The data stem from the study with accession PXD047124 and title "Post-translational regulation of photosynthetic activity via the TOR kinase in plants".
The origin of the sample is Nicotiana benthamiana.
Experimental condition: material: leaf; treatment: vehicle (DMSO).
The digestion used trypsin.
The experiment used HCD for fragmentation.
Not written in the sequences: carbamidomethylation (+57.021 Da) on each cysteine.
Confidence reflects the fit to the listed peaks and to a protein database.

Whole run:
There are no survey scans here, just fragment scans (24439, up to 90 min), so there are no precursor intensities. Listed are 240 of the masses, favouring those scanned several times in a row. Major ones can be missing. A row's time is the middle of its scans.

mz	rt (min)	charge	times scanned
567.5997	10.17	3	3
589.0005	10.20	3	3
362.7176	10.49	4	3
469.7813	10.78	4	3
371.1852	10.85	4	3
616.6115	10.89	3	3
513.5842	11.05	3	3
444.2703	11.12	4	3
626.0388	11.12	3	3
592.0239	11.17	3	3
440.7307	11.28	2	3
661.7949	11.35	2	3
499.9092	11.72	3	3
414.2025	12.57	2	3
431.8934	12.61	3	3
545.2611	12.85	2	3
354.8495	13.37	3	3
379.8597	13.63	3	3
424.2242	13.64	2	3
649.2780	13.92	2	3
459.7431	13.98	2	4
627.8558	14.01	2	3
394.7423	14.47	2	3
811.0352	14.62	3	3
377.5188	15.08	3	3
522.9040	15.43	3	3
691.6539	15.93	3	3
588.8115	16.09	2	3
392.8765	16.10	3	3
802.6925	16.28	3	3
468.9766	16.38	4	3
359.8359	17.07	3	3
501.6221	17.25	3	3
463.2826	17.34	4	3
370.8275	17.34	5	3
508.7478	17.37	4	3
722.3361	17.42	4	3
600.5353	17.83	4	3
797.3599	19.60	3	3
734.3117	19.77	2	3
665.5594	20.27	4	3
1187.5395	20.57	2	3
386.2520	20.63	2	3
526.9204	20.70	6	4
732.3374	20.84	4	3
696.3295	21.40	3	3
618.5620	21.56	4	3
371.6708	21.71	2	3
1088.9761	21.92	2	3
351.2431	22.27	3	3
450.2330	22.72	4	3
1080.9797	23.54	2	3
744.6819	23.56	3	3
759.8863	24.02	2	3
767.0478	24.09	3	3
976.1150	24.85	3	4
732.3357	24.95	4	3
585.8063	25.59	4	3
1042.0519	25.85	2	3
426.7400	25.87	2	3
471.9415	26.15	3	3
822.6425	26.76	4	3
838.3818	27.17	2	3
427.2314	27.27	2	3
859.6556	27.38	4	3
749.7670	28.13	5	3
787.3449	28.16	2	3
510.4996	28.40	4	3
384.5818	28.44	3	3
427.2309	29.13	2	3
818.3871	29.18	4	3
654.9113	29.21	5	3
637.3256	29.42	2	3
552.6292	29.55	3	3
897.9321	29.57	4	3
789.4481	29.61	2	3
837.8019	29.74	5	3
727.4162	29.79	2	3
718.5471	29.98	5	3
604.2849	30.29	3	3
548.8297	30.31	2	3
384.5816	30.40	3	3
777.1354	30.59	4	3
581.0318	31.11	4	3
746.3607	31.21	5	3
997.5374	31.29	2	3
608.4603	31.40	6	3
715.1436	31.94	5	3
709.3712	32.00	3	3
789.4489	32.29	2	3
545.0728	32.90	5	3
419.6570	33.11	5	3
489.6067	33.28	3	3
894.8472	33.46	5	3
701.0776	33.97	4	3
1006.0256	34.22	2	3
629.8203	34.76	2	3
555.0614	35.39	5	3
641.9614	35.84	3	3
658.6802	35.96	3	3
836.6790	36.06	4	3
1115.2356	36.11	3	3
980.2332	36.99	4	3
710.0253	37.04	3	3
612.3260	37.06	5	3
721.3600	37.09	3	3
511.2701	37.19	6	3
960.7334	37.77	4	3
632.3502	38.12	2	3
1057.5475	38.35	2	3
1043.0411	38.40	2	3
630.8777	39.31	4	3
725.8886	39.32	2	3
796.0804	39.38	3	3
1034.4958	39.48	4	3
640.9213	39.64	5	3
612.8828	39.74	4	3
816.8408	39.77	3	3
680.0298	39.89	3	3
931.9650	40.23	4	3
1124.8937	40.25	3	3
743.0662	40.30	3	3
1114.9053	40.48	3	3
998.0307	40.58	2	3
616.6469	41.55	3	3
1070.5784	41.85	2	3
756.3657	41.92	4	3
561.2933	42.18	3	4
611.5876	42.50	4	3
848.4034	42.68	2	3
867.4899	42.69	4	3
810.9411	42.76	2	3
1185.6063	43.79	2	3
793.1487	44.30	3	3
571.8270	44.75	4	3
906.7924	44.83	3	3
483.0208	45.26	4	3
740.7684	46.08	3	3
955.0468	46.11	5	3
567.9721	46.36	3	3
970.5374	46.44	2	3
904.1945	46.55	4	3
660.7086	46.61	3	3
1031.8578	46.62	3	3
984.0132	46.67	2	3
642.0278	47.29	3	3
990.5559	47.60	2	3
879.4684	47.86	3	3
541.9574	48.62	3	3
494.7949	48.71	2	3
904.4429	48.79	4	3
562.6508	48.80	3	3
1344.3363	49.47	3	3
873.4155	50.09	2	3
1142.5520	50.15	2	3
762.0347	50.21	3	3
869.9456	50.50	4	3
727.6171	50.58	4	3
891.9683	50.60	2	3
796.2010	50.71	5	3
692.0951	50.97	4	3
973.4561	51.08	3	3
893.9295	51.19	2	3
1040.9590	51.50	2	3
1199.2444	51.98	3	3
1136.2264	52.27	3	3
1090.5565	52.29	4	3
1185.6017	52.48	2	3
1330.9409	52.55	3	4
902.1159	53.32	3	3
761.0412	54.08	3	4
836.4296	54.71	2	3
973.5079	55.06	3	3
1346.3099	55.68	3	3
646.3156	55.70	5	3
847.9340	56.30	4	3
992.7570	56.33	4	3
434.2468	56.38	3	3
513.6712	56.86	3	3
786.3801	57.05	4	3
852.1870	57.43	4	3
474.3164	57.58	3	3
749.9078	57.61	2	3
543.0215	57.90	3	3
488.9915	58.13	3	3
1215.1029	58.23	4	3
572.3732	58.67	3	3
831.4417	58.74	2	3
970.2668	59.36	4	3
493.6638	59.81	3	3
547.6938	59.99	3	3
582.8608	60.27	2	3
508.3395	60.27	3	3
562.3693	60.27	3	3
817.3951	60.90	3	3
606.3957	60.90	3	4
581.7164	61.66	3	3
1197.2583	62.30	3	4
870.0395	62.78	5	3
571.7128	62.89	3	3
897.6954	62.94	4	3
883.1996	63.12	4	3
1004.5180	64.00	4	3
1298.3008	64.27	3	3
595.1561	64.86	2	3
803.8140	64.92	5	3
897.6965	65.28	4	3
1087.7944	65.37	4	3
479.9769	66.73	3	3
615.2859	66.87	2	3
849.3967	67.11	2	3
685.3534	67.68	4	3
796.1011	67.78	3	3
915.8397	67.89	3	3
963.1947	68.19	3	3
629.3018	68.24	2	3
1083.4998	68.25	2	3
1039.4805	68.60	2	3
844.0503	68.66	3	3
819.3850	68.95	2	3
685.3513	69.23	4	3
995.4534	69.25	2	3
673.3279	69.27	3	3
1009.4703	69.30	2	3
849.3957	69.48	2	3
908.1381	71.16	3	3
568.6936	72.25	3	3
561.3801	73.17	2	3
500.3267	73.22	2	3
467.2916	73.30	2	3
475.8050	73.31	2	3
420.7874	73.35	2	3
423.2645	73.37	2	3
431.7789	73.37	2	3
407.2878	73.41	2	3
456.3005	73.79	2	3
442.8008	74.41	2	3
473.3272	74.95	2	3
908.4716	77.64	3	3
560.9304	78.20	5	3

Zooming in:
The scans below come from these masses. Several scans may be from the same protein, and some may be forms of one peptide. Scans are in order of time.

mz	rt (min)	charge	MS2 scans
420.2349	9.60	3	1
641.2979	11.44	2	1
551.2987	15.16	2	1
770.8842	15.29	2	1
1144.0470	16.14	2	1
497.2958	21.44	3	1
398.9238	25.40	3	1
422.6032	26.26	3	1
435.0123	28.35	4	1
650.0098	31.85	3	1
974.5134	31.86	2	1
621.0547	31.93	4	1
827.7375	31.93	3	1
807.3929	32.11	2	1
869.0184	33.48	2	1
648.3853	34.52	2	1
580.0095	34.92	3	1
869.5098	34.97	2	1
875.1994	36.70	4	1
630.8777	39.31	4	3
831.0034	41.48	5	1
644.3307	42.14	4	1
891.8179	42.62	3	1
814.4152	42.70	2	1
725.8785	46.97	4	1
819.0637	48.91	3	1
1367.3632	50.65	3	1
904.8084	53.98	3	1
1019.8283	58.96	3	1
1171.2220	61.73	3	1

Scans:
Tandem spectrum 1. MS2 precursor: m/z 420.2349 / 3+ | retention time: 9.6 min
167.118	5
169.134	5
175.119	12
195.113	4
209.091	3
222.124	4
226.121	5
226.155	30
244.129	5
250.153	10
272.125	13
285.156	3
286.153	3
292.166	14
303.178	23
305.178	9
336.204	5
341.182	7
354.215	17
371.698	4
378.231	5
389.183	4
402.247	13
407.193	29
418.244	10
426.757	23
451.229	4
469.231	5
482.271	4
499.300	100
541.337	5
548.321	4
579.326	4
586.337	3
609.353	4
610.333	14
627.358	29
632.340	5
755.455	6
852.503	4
Candidates:
1. YKDPKQPVGAR - 0.99
Identified fragments: {"499.300": "y5", "226.155": "int PK", "627.358": "y6", "407.193": "b3", "303.178": "y3", "426.757": "y8²⁺", "354.215": "int PKQ", "610.333": "y6-NH3", "292.166": "b2", "402.247": "y4", "175.119": "y1", "250.153": "y5²⁺", "418.244": "y8-NH3²⁺", "341.182": "int KDP", "755.455": "y7", "226.121": "int QP", "632.340": "b5", "244.129": "int KD", "378.231": "y7²⁺", "482.271": "y5-NH3", "852.503": "y8", "389.183": "b3-H2O", "548.321": "y10²⁺", "371.698": "b6-H2O²⁺", "286.153": "y3-NH3"}

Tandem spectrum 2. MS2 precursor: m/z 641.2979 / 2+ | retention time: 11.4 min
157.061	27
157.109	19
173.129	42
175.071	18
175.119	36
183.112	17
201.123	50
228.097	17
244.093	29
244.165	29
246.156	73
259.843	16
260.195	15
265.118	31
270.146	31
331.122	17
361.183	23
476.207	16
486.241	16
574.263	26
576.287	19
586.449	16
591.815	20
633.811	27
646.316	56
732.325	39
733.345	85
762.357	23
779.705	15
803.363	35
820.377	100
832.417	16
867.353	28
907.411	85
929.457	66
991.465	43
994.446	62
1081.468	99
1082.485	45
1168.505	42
Candidates:
1. LSSSSSSGIDDAR - 0.99
Identified fragments: {"820.377": "y8", "1081.468": "y11", "907.411": "y9", "733.345": "y7", "246.156": "y2", "994.446": "y10", "646.316": "y6", "201.123": "b2", "1168.505": "y12", "173.129": "a2", "175.119": "y1", "803.363": "y8-NH3", "270.146": "b3-H2O", "157.061": "int SS-H2O", "361.183": "y3", "157.109": "y1-H2O", "175.071": "int SS", "183.112": "b2-H2O", "476.207": "y4"}

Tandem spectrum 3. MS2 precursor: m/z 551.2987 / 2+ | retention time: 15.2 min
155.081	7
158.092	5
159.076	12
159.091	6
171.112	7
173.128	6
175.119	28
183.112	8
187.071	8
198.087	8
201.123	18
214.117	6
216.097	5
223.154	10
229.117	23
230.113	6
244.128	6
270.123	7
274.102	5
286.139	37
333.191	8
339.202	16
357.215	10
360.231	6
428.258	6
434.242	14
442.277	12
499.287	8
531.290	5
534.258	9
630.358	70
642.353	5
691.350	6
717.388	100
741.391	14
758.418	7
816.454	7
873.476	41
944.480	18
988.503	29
Candidates:
1. IDGVSSTPAVR - 0.99
Identified fragments: {"717.388": "y7", "630.358": "y6", "873.476": "y9", "286.139": "b3", "988.503": "y10", "175.119": "y1", "229.117": "b2", "201.123": "a2", "442.277": "y4", "816.454": "y8", "171.112": "int AV", "244.128": "int GVS", "158.092": "y1-NH3"}

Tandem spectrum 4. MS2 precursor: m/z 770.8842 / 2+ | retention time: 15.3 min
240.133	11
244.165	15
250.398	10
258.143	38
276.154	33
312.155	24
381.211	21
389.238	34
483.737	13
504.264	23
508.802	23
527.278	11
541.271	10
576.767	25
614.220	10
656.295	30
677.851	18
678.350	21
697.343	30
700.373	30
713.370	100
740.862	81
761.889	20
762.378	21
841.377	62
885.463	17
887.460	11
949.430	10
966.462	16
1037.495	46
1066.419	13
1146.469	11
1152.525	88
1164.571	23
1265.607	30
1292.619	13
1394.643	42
Candidates:
1. DAPRTDNAPVDLEK - 0.99
Identified fragments: {"713.370": "y13²⁺", "1152.525": "b11", "841.377": "b8", "1037.495": "b10", "1394.643": "b13", "258.143": "y2-H2O", "389.238": "y3", "276.154": "y2", "656.295": "b6", "1265.607": "b12", "576.767": "b11²⁺", "312.155": "int PVD", "504.264": "y4", "678.350": "y12²⁺ 13C", "677.851": "y12²⁺", "885.463": "y8", "541.271": "b5"}

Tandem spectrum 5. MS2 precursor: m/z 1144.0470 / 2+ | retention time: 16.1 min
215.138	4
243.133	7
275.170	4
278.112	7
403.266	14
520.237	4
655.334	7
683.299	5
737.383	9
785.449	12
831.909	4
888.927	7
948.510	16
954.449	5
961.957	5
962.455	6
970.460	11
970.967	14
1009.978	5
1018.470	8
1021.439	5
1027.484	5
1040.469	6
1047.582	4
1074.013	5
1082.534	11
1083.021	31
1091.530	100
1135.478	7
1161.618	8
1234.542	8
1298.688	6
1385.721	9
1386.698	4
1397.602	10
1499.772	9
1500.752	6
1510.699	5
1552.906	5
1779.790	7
Candidates: unassigned

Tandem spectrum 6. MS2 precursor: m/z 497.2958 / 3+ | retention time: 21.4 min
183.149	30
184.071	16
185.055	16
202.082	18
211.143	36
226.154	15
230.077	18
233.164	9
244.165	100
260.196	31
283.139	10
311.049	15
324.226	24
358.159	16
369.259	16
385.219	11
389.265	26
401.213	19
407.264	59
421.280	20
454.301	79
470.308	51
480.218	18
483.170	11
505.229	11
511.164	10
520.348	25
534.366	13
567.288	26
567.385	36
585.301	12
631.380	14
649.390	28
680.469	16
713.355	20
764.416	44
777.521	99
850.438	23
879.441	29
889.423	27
Candidates:
1. NGKTPSQPLLPLPK - 0.99
Identified fragments: {"244.165": "y2", "777.521": "y7", "454.301": "y4", "211.143": "int PL", "567.385": "y5", "183.149": "int PL-CO", "567.288": "b6-H2O", "389.265": "y7²⁺", "324.226": "int PLL", "421.280": "int PLLP", "713.355": "b7", "401.213": "b4", "680.469": "y6", "226.154": "y2-H2O", "534.366": "int PLLPL", "585.301": "b6", "283.139": "b3-NH3"}

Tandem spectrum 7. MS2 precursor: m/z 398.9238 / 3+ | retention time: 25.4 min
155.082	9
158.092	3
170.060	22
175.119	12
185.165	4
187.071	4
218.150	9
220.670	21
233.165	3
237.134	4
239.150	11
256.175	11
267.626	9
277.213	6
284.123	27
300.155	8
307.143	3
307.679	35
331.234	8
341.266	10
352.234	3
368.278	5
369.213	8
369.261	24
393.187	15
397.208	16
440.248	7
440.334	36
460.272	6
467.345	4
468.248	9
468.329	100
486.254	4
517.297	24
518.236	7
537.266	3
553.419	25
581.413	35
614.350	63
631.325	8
Candidates:
1. VRLVLPGELAK - 0.99
Identified fragments: {"468.329": "b4", "614.350": "y6", "440.334": "a4", "307.679": "y6²⁺", "581.413": "b5", "284.123": "int PGE", "553.419": "a5", "517.297": "y5", "369.261": "b3", "397.208": "int LPGE", "256.175": "b2", "239.150": "b2-NH3", "341.266": "a3", "218.150": "y2", "155.082": "int PG", "468.248": "int PGELA", "331.234": "y3", "300.155": "int GEL", "460.272": "y4", "187.071": "int GE", "352.234": "b3-NH3"}

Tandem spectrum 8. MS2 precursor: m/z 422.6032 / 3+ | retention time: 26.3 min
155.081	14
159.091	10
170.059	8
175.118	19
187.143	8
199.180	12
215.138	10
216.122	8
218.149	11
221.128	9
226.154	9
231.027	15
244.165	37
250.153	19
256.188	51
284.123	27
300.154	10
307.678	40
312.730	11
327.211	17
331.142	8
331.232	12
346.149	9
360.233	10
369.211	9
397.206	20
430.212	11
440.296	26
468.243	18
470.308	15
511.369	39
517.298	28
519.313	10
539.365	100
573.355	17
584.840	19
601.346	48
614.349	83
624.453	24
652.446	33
Against scan 7, the neutral mass is about 71.04 Da heavier. Shared peaks include that scan's y2, y3, y5, y6 and y6²⁺. Moved by the same mass: that scan's b2 to 327.211 (b3 here), b3 to 440.296 (b4 here), b4 to 539.365 (b5 here), b5 to 652.446 (b6 here).
Candidates:
1. AVRLVLPGELAK - 0.99
Identified fragments: {"539.365": "b5", "614.349": "y6", "307.678": "y6²⁺", "511.369": "a5", "652.446": "b6", "517.298": "y5", "284.123": "int PGE", "440.296": "b4", "624.453": "a6", "397.206": "int LPGE", "468.243": "int PGELA", "327.211": "b3", "331.232": "y3", "218.149": "y2", "300.154": "int GEL"}

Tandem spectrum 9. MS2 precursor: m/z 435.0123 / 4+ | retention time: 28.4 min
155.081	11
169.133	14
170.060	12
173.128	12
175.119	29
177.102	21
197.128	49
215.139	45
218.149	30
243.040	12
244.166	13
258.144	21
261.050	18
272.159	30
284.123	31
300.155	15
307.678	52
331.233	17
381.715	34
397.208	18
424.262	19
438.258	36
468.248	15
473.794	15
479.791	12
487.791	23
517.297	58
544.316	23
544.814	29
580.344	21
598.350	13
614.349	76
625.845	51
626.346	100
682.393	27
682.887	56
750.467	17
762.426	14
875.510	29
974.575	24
Compared with scan 8, the neutral mass is about 471.23 Da heavier. Shared peaks include scan 8's y2, y3, y5, y6 and y6²⁺.
Candidates:
1. EIQTAVRLVLPGELAK - 0.90
Identified fragments: {"614.349": "y6", "517.297": "y5", "307.678": "y6²⁺", "215.139": "a2", "284.123": "int PGE", "218.149": "y2", "272.159": "int TAV", "397.208": "int LPGE", "331.233": "y3", "300.155": "int GEL"}

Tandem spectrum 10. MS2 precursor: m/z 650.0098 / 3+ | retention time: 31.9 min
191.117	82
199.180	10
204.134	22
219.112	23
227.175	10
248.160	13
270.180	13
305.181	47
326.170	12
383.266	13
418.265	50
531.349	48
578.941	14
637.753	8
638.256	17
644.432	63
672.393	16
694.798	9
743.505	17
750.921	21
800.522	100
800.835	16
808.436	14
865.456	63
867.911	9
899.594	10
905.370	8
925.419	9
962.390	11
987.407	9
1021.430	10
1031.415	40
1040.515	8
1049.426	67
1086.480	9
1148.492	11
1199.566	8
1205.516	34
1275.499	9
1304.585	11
Candidates:
1. AFNDARDDGSVGVIILTGK - 0.99
Identified fragments: {"800.522": "y8", "191.117": "a2", "1049.426": "b10", "865.456": "y17²⁺", "644.432": "y6", "418.265": "y4", "531.349": "y5", "305.181": "y3", "1031.415": "b10-H2O", "1205.516": "b12", "219.112": "b2", "204.134": "y2", "750.921": "y15²⁺", "743.505": "y7", "808.436": "y16²⁺", "383.266": "int GVII", "270.180": "int GVI", "962.390": "b9", "1304.585": "b13", "1148.492": "b11", "199.180": "int II-CO", "899.594": "y9", "227.175": "int II", "1021.430": "a10", "905.370": "b8"}

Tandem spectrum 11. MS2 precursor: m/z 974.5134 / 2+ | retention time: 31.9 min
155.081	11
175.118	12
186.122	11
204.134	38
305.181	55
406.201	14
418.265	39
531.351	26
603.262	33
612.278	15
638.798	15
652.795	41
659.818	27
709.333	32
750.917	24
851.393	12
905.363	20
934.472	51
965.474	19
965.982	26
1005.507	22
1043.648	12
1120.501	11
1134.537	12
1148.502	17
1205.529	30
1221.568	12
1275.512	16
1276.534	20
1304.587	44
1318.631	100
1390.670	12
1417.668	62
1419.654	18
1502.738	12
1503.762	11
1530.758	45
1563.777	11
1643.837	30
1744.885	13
The same neutral mass as scan 10, at another charge and at about the same time. The peaks in common include scan 10's b11, b12, b13, y2, y3, y4, y5 and y15²⁺.
Candidates:
1. AFNDARDDGSVGVIILTGK - 0.99
Identified fragments: {"1417.668": "b14", "305.181": "y3", "1530.758": "b15", "1304.587": "b13", "652.795": "b13²⁺", "418.265": "y4", "204.134": "y2", "603.262": "b12²⁺", "709.333": "b14²⁺", "1643.837": "b16", "1205.529": "b12", "531.351": "y5", "750.917": "y15²⁺", "905.363": "b8", "1148.502": "b11", "1744.885": "b17", "1043.648": "y11", "186.122": "y2-H2O", "1120.501": "a11"}

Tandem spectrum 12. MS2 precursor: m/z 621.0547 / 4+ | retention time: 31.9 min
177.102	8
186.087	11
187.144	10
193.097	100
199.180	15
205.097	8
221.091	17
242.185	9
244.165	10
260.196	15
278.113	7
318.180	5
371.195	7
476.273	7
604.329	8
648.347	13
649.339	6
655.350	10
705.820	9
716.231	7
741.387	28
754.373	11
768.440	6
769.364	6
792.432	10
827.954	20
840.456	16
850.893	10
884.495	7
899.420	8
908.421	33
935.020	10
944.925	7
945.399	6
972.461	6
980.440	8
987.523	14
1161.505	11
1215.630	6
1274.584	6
Candidates:
1. GYGFIKPDDGSEDLFVHQSEIK - 0.99
Identified fragments: {"193.097": "a2", "908.421": "y16²⁺", "741.387": "y6", "221.091": "b2", "840.456": "y7", "260.196": "y2", "987.523": "y8", "648.347": "b6-H2O", "754.373": "y20³⁺", "850.893": "y15-H2O²⁺", "242.185": "y2-H2O", "899.420": "y16-H2O²⁺", "205.097": "int GF", "177.102": "int GF-CO", "604.329": "y5", "278.113": "b3", "371.195": "y6²⁺", "476.273": "y4", "649.339": "b6-NH3", "1215.630": "y10", "972.461": "y17²⁺", "318.180": "int GFI"}

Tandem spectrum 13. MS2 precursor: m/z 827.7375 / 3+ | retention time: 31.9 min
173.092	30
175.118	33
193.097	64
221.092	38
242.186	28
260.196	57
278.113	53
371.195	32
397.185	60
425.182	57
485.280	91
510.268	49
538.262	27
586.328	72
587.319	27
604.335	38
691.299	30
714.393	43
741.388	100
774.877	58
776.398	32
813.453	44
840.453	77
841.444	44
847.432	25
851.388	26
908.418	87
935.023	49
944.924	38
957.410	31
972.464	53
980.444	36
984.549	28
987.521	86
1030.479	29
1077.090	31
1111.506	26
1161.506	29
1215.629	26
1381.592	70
The same neutral mass as scan 12, at another charge and at about the same time. The peaks in common include scan 12's y5, y6, y6²⁺, y7, y8, y10, y16²⁺ and y17²⁺.
Candidates:
1. GYGFIKPDDGSEDLFVHQSEIK - 0.99
Identified fragments: {"741.388": "y6", "908.418": "y16²⁺", "987.521": "y8", "840.453": "y7", "586.328": "y5-H2O", "1381.592": "b13", "193.097": "a2", "397.185": "a4", "425.182": "b4", "260.196": "y2", "972.464": "y17²⁺", "278.113": "b3", "510.268": "a5", "604.335": "y5", "221.092": "b2", "371.195": "y6²⁺", "691.299": "b13²⁺", "242.186": "y2-H2O", "538.262": "b5", "1215.629": "y10", "1111.506": "b20²⁺", "851.388": "y15-NH3²⁺"}

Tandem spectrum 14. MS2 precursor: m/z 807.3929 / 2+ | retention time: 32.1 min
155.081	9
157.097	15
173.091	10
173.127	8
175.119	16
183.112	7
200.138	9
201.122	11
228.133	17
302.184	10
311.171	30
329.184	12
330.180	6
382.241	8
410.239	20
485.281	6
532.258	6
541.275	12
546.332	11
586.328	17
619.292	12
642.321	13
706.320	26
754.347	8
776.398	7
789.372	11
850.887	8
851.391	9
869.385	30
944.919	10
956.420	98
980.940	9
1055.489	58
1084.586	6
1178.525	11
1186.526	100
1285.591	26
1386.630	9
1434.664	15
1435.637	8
Candidates:
1. GVATVMVSYSSWNGR - 0.99
Identified fragments: {"1186.526": "y10", "956.420": "y8", "1055.489": "y9", "311.171": "b4-H2O", "869.385": "y7", "706.320": "y6", "1285.591": "y11", "410.239": "b5-H2O", "228.133": "b3", "175.119": "y1", "157.097": "b2", "329.184": "b4", "619.292": "y5", "541.275": "b6-H2O", "201.122": "int TV", "173.091": "int AT", "1386.630": "y12", "155.081": "int AT-H2O", "200.138": "a3", "173.127": "int TV-CO", "183.112": "int TV-H2O", "532.258": "y4"}

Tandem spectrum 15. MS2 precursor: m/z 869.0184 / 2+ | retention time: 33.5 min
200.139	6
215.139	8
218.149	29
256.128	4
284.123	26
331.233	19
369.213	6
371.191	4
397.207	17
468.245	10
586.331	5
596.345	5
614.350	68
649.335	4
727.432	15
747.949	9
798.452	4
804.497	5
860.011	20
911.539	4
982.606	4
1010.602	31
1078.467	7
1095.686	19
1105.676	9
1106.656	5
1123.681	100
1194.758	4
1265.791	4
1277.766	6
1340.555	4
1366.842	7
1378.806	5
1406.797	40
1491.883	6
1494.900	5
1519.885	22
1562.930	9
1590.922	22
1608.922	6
Same neutral mass as scan 9, in a different charge state, but 5 min later. The peaks in common include that scan's y2, y3 and y6.
Candidates:
1. EIQTAVRLVLPGELAK - 0.99
Identified fragments: {"1123.681": "b10", "614.350": "y6", "1406.797": "b13", "1010.602": "b9", "218.149": "y2", "284.123": "int PGE", "1519.885": "b14", "1590.922": "b15", "860.011": "precursor-H2O²⁺", "1095.686": "y10", "331.233": "y3", "397.207": "int LPGE", "727.432": "y7", "468.245": "int PGELA", "1562.930": "a15", "747.949": "y14²⁺", "1105.676": "b10-H2O", "215.139": "a2", "1366.842": "y13", "200.139": "y2-H2O", "1491.883": "a14", "1277.766": "b12", "1494.900": "y14", "804.497": "y15²⁺", "1378.806": "a13", "1106.656": "b10-NH3", "596.345": "y6-H2O", "982.606": "a9", "911.539": "b8", "798.452": "b7", "1194.758": "y11", "1265.791": "y12", "371.191": "b3"}

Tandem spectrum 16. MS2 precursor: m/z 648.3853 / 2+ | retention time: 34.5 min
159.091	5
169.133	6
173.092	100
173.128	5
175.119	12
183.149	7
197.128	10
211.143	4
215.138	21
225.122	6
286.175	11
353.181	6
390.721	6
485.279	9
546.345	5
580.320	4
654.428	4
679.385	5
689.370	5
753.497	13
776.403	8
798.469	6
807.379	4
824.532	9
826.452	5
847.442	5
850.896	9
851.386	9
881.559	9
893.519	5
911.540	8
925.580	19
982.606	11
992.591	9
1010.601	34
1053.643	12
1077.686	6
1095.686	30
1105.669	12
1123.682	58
Against scan 15, this peptide measures about 441.27 Da lighter. Shared peaks include that scan's b9 and b10. Moved by the same mass: that scan's y10 to 654.428 (y6 here), y11 to 753.497 (y7 here), y12 to 824.532 (y8 here), y13 to 925.580 (y9 here), y14 to 1053.643 (y10 here).
Candidates:
1. EIQTAVRLVLPG - 0.99
Identified fragments: {"173.092": "y2", "1123.682": "b10", "1010.601": "b9", "1095.686": "a10", "215.138": "a2", "925.580": "y9", "753.497": "y7", "1105.669": "b10-H2O", "1053.643": "y10", "286.175": "y3", "982.606": "a9", "824.532": "y8", "992.591": "b9-H2O", "183.149": "int LP-CO", "353.181": "b3-H2O", "225.122": "b2-H2O", "390.721": "b7-H2O²⁺", "893.519": "b8-H2O", "211.143": "int LP", "654.428": "y6"}

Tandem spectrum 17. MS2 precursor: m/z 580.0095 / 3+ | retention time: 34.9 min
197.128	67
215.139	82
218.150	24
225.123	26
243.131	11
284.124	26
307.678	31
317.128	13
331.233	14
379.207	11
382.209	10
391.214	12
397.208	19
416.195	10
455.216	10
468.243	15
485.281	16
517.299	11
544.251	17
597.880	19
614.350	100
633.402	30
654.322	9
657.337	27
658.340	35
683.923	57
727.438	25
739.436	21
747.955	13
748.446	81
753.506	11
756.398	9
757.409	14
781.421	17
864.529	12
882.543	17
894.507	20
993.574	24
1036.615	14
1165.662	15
Compared with scan 15, this peptide measures about 0.98 Da heavier. The peaks in common include that scan's y2, y3, y6 and y7. Shifted by that mass, divided by the ion's charge: that scan's y14²⁺ to 748.446.
Candidates:
1. EIQ(deam)TAVRLVLPGELAK - 0.99
Identified fragments: {"614.350": "y6", "215.139": "a2", "748.446": "y14²⁺", "683.923": "y13²⁺", "307.678": "y6²⁺", "633.402": "y12²⁺", "225.123": "b2-H2O", "284.124": "int PGE", "727.438": "y7", "218.150": "y2", "993.574": "b9-H2O", "739.436": "y14-H2O²⁺", "894.507": "b8-H2O", "397.208": "int LPGE", "597.880": "y11²⁺", "781.421": "b7-H2O", "468.243": "int PGELA", "331.233": "y3", "391.214": "b7-H2O²⁺", "517.299": "y5", "243.131": "b2", "455.216": "b4-H2O"}

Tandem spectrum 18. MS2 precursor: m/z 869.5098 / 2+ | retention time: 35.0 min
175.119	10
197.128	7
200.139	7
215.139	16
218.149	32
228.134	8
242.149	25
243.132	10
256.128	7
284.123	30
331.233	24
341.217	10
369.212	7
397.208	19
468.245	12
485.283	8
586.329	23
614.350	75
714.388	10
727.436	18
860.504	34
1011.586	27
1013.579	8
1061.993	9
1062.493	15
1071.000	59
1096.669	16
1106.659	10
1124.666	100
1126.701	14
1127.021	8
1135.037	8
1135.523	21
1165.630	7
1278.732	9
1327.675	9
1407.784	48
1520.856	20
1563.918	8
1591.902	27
Candidates:
1. EIQ(deam)TAVRLVLPGELAK - 0.45
Identified fragments: {"1124.666": "b10", "614.350": "y6", "1407.784": "b13", "860.504": "precursor-H2O²⁺", "218.149": "y2", "284.123": "int PGE", "1011.586": "b9", "1591.902": "b15", "331.233": "y3", "1520.856": "b14", "397.208": "int LPGE", "727.436": "y7", "1096.669": "a10", "215.139": "a2", "468.245": "int PGELA", "243.132": "b2", "1106.659": "b10-H2O", "1278.732": "b12", "1563.918": "a15", "200.139": "y2-H2O"}

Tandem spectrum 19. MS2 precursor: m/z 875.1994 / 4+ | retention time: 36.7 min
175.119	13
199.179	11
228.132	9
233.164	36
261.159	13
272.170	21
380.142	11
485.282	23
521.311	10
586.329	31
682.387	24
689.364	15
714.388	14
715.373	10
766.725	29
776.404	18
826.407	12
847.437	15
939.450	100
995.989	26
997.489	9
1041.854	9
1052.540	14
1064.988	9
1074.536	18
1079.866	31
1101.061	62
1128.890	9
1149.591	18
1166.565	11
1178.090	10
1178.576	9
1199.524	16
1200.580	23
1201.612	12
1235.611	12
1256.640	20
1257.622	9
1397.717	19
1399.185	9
Candidates:
1. IFNGSGKPIDNGPPILPEAYRDISGSSINPSER - 0.90
Identified fragments: {"939.450": "y17²⁺", "1101.061": "y20²⁺", "233.164": "a2", "1079.866": "y31³⁺", "766.725": "y21³⁺", "995.989": "y18²⁺", "1200.580": "b12", "1397.717": "y26²⁺", "1149.591": "y21²⁺", "1052.540": "y19²⁺", "261.159": "b2", "175.119": "y1", "826.407": "y15²⁺", "715.373": "y6", "1178.090": "y22²⁺", "1041.854": "y30³⁺", "1128.890": "y32³⁺", "228.132": "int IN"}

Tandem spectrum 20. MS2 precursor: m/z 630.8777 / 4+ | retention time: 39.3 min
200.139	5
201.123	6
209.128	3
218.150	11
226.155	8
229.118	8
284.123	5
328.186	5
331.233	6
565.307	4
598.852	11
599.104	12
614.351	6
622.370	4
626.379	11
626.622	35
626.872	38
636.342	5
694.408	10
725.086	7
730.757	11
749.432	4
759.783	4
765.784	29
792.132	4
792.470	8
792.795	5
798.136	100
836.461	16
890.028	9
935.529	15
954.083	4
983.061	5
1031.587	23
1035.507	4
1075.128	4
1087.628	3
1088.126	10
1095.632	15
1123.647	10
Against scan 15, this peptide measures about 783.46 Da heavier. Shared peaks include that scan's y2, y3 and y6.
Candidates:
1. KPTITSREIQTAVRLVLPGELAK - 0.90
Identified fragments: {"798.136": "y22³⁺", "626.872": "precursor-NH3⁴⁺ 13C", "626.622": "precursor-NH3⁴⁺", "765.784": "y21³⁺", "1095.632": "b20²⁺", "599.104": "y22⁴⁺ 13C", "218.150": "y2", "730.757": "b20³⁺", "626.379": "precursor-H2O⁴⁺", "598.852": "y22⁴⁺", "694.408": "y19³⁺", "792.470": "b22³⁺ 13C", "226.155": "b2", "201.123": "y2-NH3", "614.351": "y6", "331.233": "y3", "200.139": "y2-H2O", "284.123": "int PGE", "792.132": "b22³⁺", "954.083": "b17²⁺", "209.128": "b2-NH3"}

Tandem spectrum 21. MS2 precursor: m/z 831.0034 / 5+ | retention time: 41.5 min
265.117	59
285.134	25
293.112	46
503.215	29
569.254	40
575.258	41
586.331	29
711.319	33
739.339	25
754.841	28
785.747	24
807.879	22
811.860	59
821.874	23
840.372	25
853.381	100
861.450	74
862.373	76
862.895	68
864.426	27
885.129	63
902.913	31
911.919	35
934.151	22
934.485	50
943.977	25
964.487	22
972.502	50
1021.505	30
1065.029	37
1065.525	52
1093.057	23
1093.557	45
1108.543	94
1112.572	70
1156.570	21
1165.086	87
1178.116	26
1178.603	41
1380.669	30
Candidates:
1. HFVGDGGTLHGVDESNTVISSNSLFSIHMPAYYDSLRK - 0.90
Identified fragments: {"853.381": "b17-H2O²⁺", "1108.543": "y19²⁺", "1165.086": "y20²⁺", "1112.572": "y9", "811.860": "b16²⁺", "1065.525": "y18²⁺ 13C", "575.258": "b17³⁺", "1065.029": "y18²⁺", "911.919": "b18²⁺", "711.319": "b14²⁺", "902.913": "b18-H2O²⁺", "1380.669": "y11", "754.841": "b15²⁺", "864.426": "y14²⁺", "285.134": "b2", "964.487": "y16²⁺", "1156.570": "y20-NH3²⁺"}

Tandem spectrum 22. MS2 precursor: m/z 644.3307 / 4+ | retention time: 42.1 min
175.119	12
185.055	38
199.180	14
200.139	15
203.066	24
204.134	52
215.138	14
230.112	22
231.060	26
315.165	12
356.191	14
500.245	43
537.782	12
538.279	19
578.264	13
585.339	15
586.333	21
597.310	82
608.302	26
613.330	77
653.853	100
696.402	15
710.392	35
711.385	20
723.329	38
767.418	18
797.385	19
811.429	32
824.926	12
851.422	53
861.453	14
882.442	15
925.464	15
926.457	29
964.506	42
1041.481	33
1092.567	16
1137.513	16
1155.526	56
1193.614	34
Candidates:
1. DDLRLPTDDNLLTQIKDGFAEGK - 0.99
Identified fragments: {"653.853": "y12²⁺", "597.310": "y11²⁺", "613.330": "b5", "1155.526": "b10", "851.422": "y8", "204.134": "y2", "500.245": "b4", "964.506": "y9", "723.329": "y7", "1193.614": "y11", "1041.481": "b9", "811.429": "b7", "926.457": "b8", "608.302": "y6", "231.060": "b2", "203.066": "a2", "230.112": "int TQ", "538.279": "y10-NH3²⁺", "797.385": "b14-NH3²⁺", "767.418": "y14²⁺", "1092.567": "y10", "1137.513": "b10-H2O", "882.442": "y16²⁺", "215.138": "int LT", "578.264": "b10²⁺", "537.782": "y10-H2O²⁺", "315.165": "y3-H2O", "824.926": "y15²⁺"}

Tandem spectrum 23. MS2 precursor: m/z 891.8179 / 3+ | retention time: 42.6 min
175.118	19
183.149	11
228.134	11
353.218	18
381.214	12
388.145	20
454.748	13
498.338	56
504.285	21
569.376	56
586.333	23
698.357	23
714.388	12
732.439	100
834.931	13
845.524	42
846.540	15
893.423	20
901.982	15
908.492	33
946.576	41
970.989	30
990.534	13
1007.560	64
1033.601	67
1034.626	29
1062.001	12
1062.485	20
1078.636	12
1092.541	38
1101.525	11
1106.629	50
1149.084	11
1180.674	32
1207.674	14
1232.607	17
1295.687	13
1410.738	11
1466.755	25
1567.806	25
Candidates:
1. QENARVPIVVTGNDFSTLYAPLIR - 0.75
Identified fragments: {"732.439": "y6", "1033.601": "y9", "1007.560": "b9", "498.338": "y4", "569.376": "y5", "1106.629": "b10", "845.524": "y7", "946.576": "y8", "908.492": "b8", "1180.674": "y10", "1466.755": "y13", "1567.806": "y14", "698.357": "b6", "504.285": "b9²⁺", "388.145": "int TGND", "175.118": "y1", "1207.674": "b11", "990.534": "b9-NH3", "454.748": "b8²⁺", "1295.687": "y11", "1078.636": "a10"}

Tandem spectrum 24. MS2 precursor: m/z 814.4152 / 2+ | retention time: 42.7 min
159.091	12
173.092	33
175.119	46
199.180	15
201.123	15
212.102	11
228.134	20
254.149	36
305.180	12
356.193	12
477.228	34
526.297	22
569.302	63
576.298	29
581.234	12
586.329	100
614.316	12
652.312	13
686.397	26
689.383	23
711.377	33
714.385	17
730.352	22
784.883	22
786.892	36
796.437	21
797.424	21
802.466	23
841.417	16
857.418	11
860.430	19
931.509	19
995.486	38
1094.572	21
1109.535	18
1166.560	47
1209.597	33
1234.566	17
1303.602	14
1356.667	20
Candidates:
1. ASLFDYELIVGDTGK - 0.99
Identified fragments: {"254.149": "b3-H2O", "477.228": "y5", "1209.597": "y11", "576.298": "y6", "802.466": "y8", "689.383": "y7", "1094.572": "y10", "1356.667": "y12", "931.509": "y9", "305.180": "y3"}

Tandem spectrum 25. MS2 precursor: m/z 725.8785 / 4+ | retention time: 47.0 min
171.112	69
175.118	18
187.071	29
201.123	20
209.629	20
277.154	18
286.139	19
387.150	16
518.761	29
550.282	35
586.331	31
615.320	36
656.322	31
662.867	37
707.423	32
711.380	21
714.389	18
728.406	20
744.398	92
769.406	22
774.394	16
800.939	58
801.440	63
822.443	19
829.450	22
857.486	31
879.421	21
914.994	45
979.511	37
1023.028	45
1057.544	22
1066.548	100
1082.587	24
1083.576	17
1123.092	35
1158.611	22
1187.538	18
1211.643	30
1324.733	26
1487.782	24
Candidates:
1. AVVGEEALSSEDLLYLEFLDKFERK - 0.99
Identified fragments: {"1066.548": "y17²⁺", "744.398": "y11²⁺", "171.112": "b2", "801.440": "y12²⁺ 13C", "800.939": "y12²⁺", "1023.028": "y16²⁺", "914.994": "y14²⁺", "979.511": "y15²⁺", "662.867": "y10²⁺", "1123.092": "y18²⁺", "707.423": "y5", "656.322": "b7", "857.486": "y13²⁺", "1211.643": "y9", "187.071": "int GE", "1324.733": "y10", "1487.782": "y11", "1082.587": "y8", "769.406": "b8", "1158.611": "y19²⁺", "1057.544": "y17-H2O²⁺", "711.380": "y17³⁺", "201.123": "int LS", "286.139": "int VGE", "822.443": "y6", "1187.538": "b12", "277.154": "int LY", "387.150": "int GEEA"}

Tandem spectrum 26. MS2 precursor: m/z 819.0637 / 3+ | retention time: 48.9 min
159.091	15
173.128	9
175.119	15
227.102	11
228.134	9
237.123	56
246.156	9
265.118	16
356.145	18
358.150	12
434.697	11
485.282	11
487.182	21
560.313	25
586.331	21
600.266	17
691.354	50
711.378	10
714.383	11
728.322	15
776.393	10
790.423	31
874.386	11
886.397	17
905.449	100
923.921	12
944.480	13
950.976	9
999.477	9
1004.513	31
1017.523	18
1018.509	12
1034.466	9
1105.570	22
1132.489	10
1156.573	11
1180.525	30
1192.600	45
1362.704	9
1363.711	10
Candidates:
1. TYPEEMIQTGISTVDVMNSIAR - 0.99
Identified fragments: {"905.449": "y8", "237.123": "a2", "691.354": "y6", "1192.600": "y11", "790.423": "y7", "1004.513": "y9", "560.313": "y5", "1105.570": "y10", "487.182": "int PEEM", "356.145": "int PEE", "600.266": "int PEEMI", "265.118": "b2", "728.322": "int PEEMIQ", "175.119": "y1", "227.102": "int PE", "1132.489": "b10-H2O", "1363.711": "y13 13C", "246.156": "y2", "1362.704": "y13"}

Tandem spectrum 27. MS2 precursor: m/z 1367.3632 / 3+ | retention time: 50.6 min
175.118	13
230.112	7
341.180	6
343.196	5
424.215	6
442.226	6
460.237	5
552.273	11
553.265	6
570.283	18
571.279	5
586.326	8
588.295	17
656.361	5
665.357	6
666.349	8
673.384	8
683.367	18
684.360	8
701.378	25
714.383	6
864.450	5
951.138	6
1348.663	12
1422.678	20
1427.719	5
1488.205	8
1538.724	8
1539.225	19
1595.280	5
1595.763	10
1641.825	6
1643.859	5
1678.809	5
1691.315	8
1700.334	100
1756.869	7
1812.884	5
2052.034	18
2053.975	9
Candidates:
1. TGSITQIPILTMPNDDITHPTPDLTGYITEGQIYIDR - 0.90
Identified fragments: {"1700.334": "y30²⁺", "701.378": "b7", "1422.678": "y25²⁺", "1539.225": "y27²⁺ 13C", "570.283": "b6-H2O", "683.367": "b7-H2O", "2052.034": "y18", "588.295": "b6", "175.118": "y1", "684.360": "b7-NH3", "1488.205": "y26²⁺", "673.384": "a7", "1691.315": "y30-H2O²⁺", "1538.724": "y27²⁺", "230.112": "int TQ", "1756.869": "y15", "442.226": "b5-H2O", "1641.825": "y14", "341.180": "b4-H2O", "424.215": "y7-NH3²⁺", "1427.719": "y12", "460.237": "b5", "864.450": "y7", "1595.280": "y28²⁺", "343.196": "int ITQ"}

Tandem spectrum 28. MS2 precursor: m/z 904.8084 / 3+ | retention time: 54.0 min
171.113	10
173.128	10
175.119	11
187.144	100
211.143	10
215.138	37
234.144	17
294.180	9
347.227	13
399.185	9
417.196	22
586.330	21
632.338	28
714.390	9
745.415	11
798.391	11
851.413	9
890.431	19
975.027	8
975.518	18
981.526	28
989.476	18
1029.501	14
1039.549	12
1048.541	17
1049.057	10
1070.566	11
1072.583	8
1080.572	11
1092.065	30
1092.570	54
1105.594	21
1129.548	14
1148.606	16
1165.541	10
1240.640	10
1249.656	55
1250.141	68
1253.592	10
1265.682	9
Candidates:
1. TISDISFEVDRLAGQVSAFETVISK - 0.90
Identified fragments: {"187.144": "a2", "1249.656": "y23²⁺", "1092.570": "y20²⁺ 13C", "215.138": "b2", "1092.065": "y20²⁺", "981.526": "y9", "417.196": "b4", "1048.541": "y19²⁺", "234.144": "y2", "1148.606": "y21²⁺", "347.227": "y3", "1039.549": "y19-H2O²⁺", "1080.572": "y10", "1240.640": "y23-H2O²⁺", "399.185": "b4-H2O", "1265.682": "y12", "975.027": "y18²⁺"}

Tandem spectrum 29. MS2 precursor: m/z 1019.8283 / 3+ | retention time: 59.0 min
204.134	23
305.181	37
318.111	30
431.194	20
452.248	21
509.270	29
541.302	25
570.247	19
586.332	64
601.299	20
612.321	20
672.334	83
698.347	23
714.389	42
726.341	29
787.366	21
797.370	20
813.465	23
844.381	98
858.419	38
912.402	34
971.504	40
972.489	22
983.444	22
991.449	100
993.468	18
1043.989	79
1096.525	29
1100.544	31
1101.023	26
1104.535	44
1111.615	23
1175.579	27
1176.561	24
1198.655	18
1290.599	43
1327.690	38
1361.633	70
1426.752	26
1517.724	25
Candidates:
1. MDALVAAWLPGTEGQGVADALFGDYGFTGK - 0.99
Identified fragments: {"991.449": "y9", "844.381": "y8", "672.334": "b7", "1043.989": "y21²⁺", "1361.633": "y13", "1104.535": "y10", "1290.599": "y12", "971.504": "b9", "858.419": "b8", "305.181": "y3", "318.111": "b3", "509.270": "y5", "1175.579": "y11", "1517.724": "y15", "204.134": "y2", "452.248": "y4", "787.366": "y7", "601.299": "b6", "431.194": "b4", "570.247": "int PGTEGQ"}

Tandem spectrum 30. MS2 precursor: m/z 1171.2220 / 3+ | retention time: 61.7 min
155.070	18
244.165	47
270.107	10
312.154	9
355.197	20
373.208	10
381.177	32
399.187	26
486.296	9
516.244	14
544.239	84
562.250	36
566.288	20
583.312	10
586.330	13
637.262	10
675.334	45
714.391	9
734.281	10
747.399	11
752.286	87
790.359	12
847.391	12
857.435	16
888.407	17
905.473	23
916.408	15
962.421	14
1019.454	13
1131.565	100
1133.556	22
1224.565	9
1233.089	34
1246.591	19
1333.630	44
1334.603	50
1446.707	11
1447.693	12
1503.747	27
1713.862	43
Candidates:
1. (pyro)-QSLSYLDGSLPGDYGFDPLGLSDPEGTGGFIEPK - 0.99
Identified fragments: {"1131.565": "y11", "544.239": "b5-H2O", "244.165": "y2", "675.334": "b6", "1333.630": "y13", "1713.862": "y17", "562.250": "b5", "1233.089": "y24²⁺", "381.177": "b4-H2O", "1503.747": "y15", "399.187": "b4", "905.473": "y9", "566.288": "y11²⁺", "355.197": "y3-H2O", "1246.591": "y12", "857.435": "y17²⁺", "916.408": "b9-H2O", "847.391": "b8", "790.359": "b7", "747.399": "y7", "1446.707": "y14", "270.107": "int PGD", "373.208": "y3", "583.312": "int PLGLSD", "637.262": "int PGDYGF", "1224.565": "y24-NH3²⁺", "312.154": "b3", "486.296": "y4"}

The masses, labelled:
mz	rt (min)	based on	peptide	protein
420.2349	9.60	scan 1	YKDPKQPVGAR	Lysosomal beta glucosidase-like (A0A1U7X9H3)
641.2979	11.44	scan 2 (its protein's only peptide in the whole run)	LSSSSSSGIDDAR	Uncharacterized protein LOC104237273 (A0A1U7XRZ9) (rests on one peptide)
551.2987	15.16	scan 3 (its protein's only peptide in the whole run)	IDGVSSTPAVR	Dihydrolipoamide acetyltransferase component of pyruvate dehydrogenase complex (A0A1U7VI26) (rests on one peptide)
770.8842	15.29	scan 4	DAPRTDNAPVDLEK	Serine/arginine-rich splicing factor SR45 (A0A1U7Z0U7)
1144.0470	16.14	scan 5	unlabelled	-
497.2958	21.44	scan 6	NGKTPSQPLLPLPK	Lysosomal beta glucosidase-like (A0A1U7X9H3)
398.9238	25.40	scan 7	VRLVLPGELAK	H2b
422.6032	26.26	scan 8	AVRLVLPGELAK	H2b
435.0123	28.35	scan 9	EIQTAVRLVLPGELAK	H2b
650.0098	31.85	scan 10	AFNDARDDGSVGVIILTGK	1,4-dihydroxy-2-naphthoyl-CoA synthase (A0A1U7UZC5)
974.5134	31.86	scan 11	AFNDARDDGSVGVIILTGK	1,4-dihydroxy-2-naphthoyl-CoA synthase (A0A1U7UZC5)
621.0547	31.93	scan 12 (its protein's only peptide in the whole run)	GYGFIKPDDGSEDLFVHQSEIK	Cold shock domain-containing protein 3-like (A0A1U7XTH2) (rests on one peptide)
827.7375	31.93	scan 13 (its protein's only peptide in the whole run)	GYGFIKPDDGSEDLFVHQSEIK	Cold shock domain-containing protein 3-like (A0A1U7XTH2) (rests on one peptide)
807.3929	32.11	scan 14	GVATVMVSYSSWNGR	Lysosomal beta glucosidase-like (A0A1U7X9H3)
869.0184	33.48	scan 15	EIQTAVRLVLPGELAK	H2b
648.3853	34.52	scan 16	EIQTAVRLVLPG	H2b
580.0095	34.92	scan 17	EIQ(deam)TAVRLVLPGELAK	H2b
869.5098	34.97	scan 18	EIQ(deam)TAVRLVLPGELAK (only a guess)	H2b, if the peptide is right
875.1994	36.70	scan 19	IFNGSGKPIDNGPPILPEAYRDISGSSINPSER	Vacuolar proton pump subunit B (A0A1S4B8V7)
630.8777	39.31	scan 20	KPTITSREIQTAVRLVLPGELAK	H2b
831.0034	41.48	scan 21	HFVGDGGTLHGVDESNTVISSNSLFSIHMPAYYDSLRK	Lysosomal beta glucosidase-like (A0A1U7X9H3)
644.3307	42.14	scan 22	DDLRLPTDDNLLTQIKDGFAEGK	Eukaryotic translation initiation factor 5A (A0A1U7XB63)
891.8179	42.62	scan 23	QENARVPIVVTGNDFSTLYAPLIR (uncertain)	-
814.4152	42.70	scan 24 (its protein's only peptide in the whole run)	ASLFDYELIVGDTGK	Alpha-aminoadipic semialdehyde synthase (A0A1U7X449) (rests on one peptide)
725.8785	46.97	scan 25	AVVGEEALSSEDLLYLEFLDKFERK	Vacuolar proton pump subunit B (A0A1S4B8V7)
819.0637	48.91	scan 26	TYPEEMIQTGISTVDVMNSIAR	Vacuolar proton pump subunit B (A0A1S4B8V7)
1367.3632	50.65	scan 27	TGSITQIPILTMPNDDITHPTPDLTGYITEGQIYIDR	Vacuolar proton pump subunit B (A0A1S4B8V7)
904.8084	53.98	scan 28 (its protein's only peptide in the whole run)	TISDISFEVDRLAGQVSAFETVISK	BAG family molecular chaperone regulator 2 (A0A1U7W3L5) (rests on one peptide)
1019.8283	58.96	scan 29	MDALVAAWLPGTEGQGVADALFGDYGFTGK	Lysosomal beta glucosidase-like (A0A1U7X9H3)
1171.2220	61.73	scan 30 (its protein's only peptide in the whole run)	(pyro)-QSLSYLDGSLPGDYGFDPLGLSDPEGTGGFIEPK	Chlorophyll a-b binding protein, chloroplastic (A0A1U7WVM3) (rests on one peptide)

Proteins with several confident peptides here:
- Scans 1, 6, 14, 21 and 29: 5 peptides of Lysosomal beta glucosidase-like (LOC104234444, A0A1U7X9H3, Nicotiana sylvestris). These scans cover residues 28-38, 230-282, 417-430 and 560-589 of its 628 residues.
- Scans 7, 8, 9, 15, 16, 17 and 20: 5 peptides of Histone H2B (H2b, A2IBL2, Nicotiana benthamiana). These scans cover residues 109-131 of its 147 residues. Scan 18 may belong here too.
- Scans 19, 25, 26 and 27: 4 peptides of Vacuolar proton pump subunit B (LOC107805728, A0A1S4B8V7, Nicotiana tabacum). These scans cover residues 105-159, 323-359 and 415-439 of its 488 residues.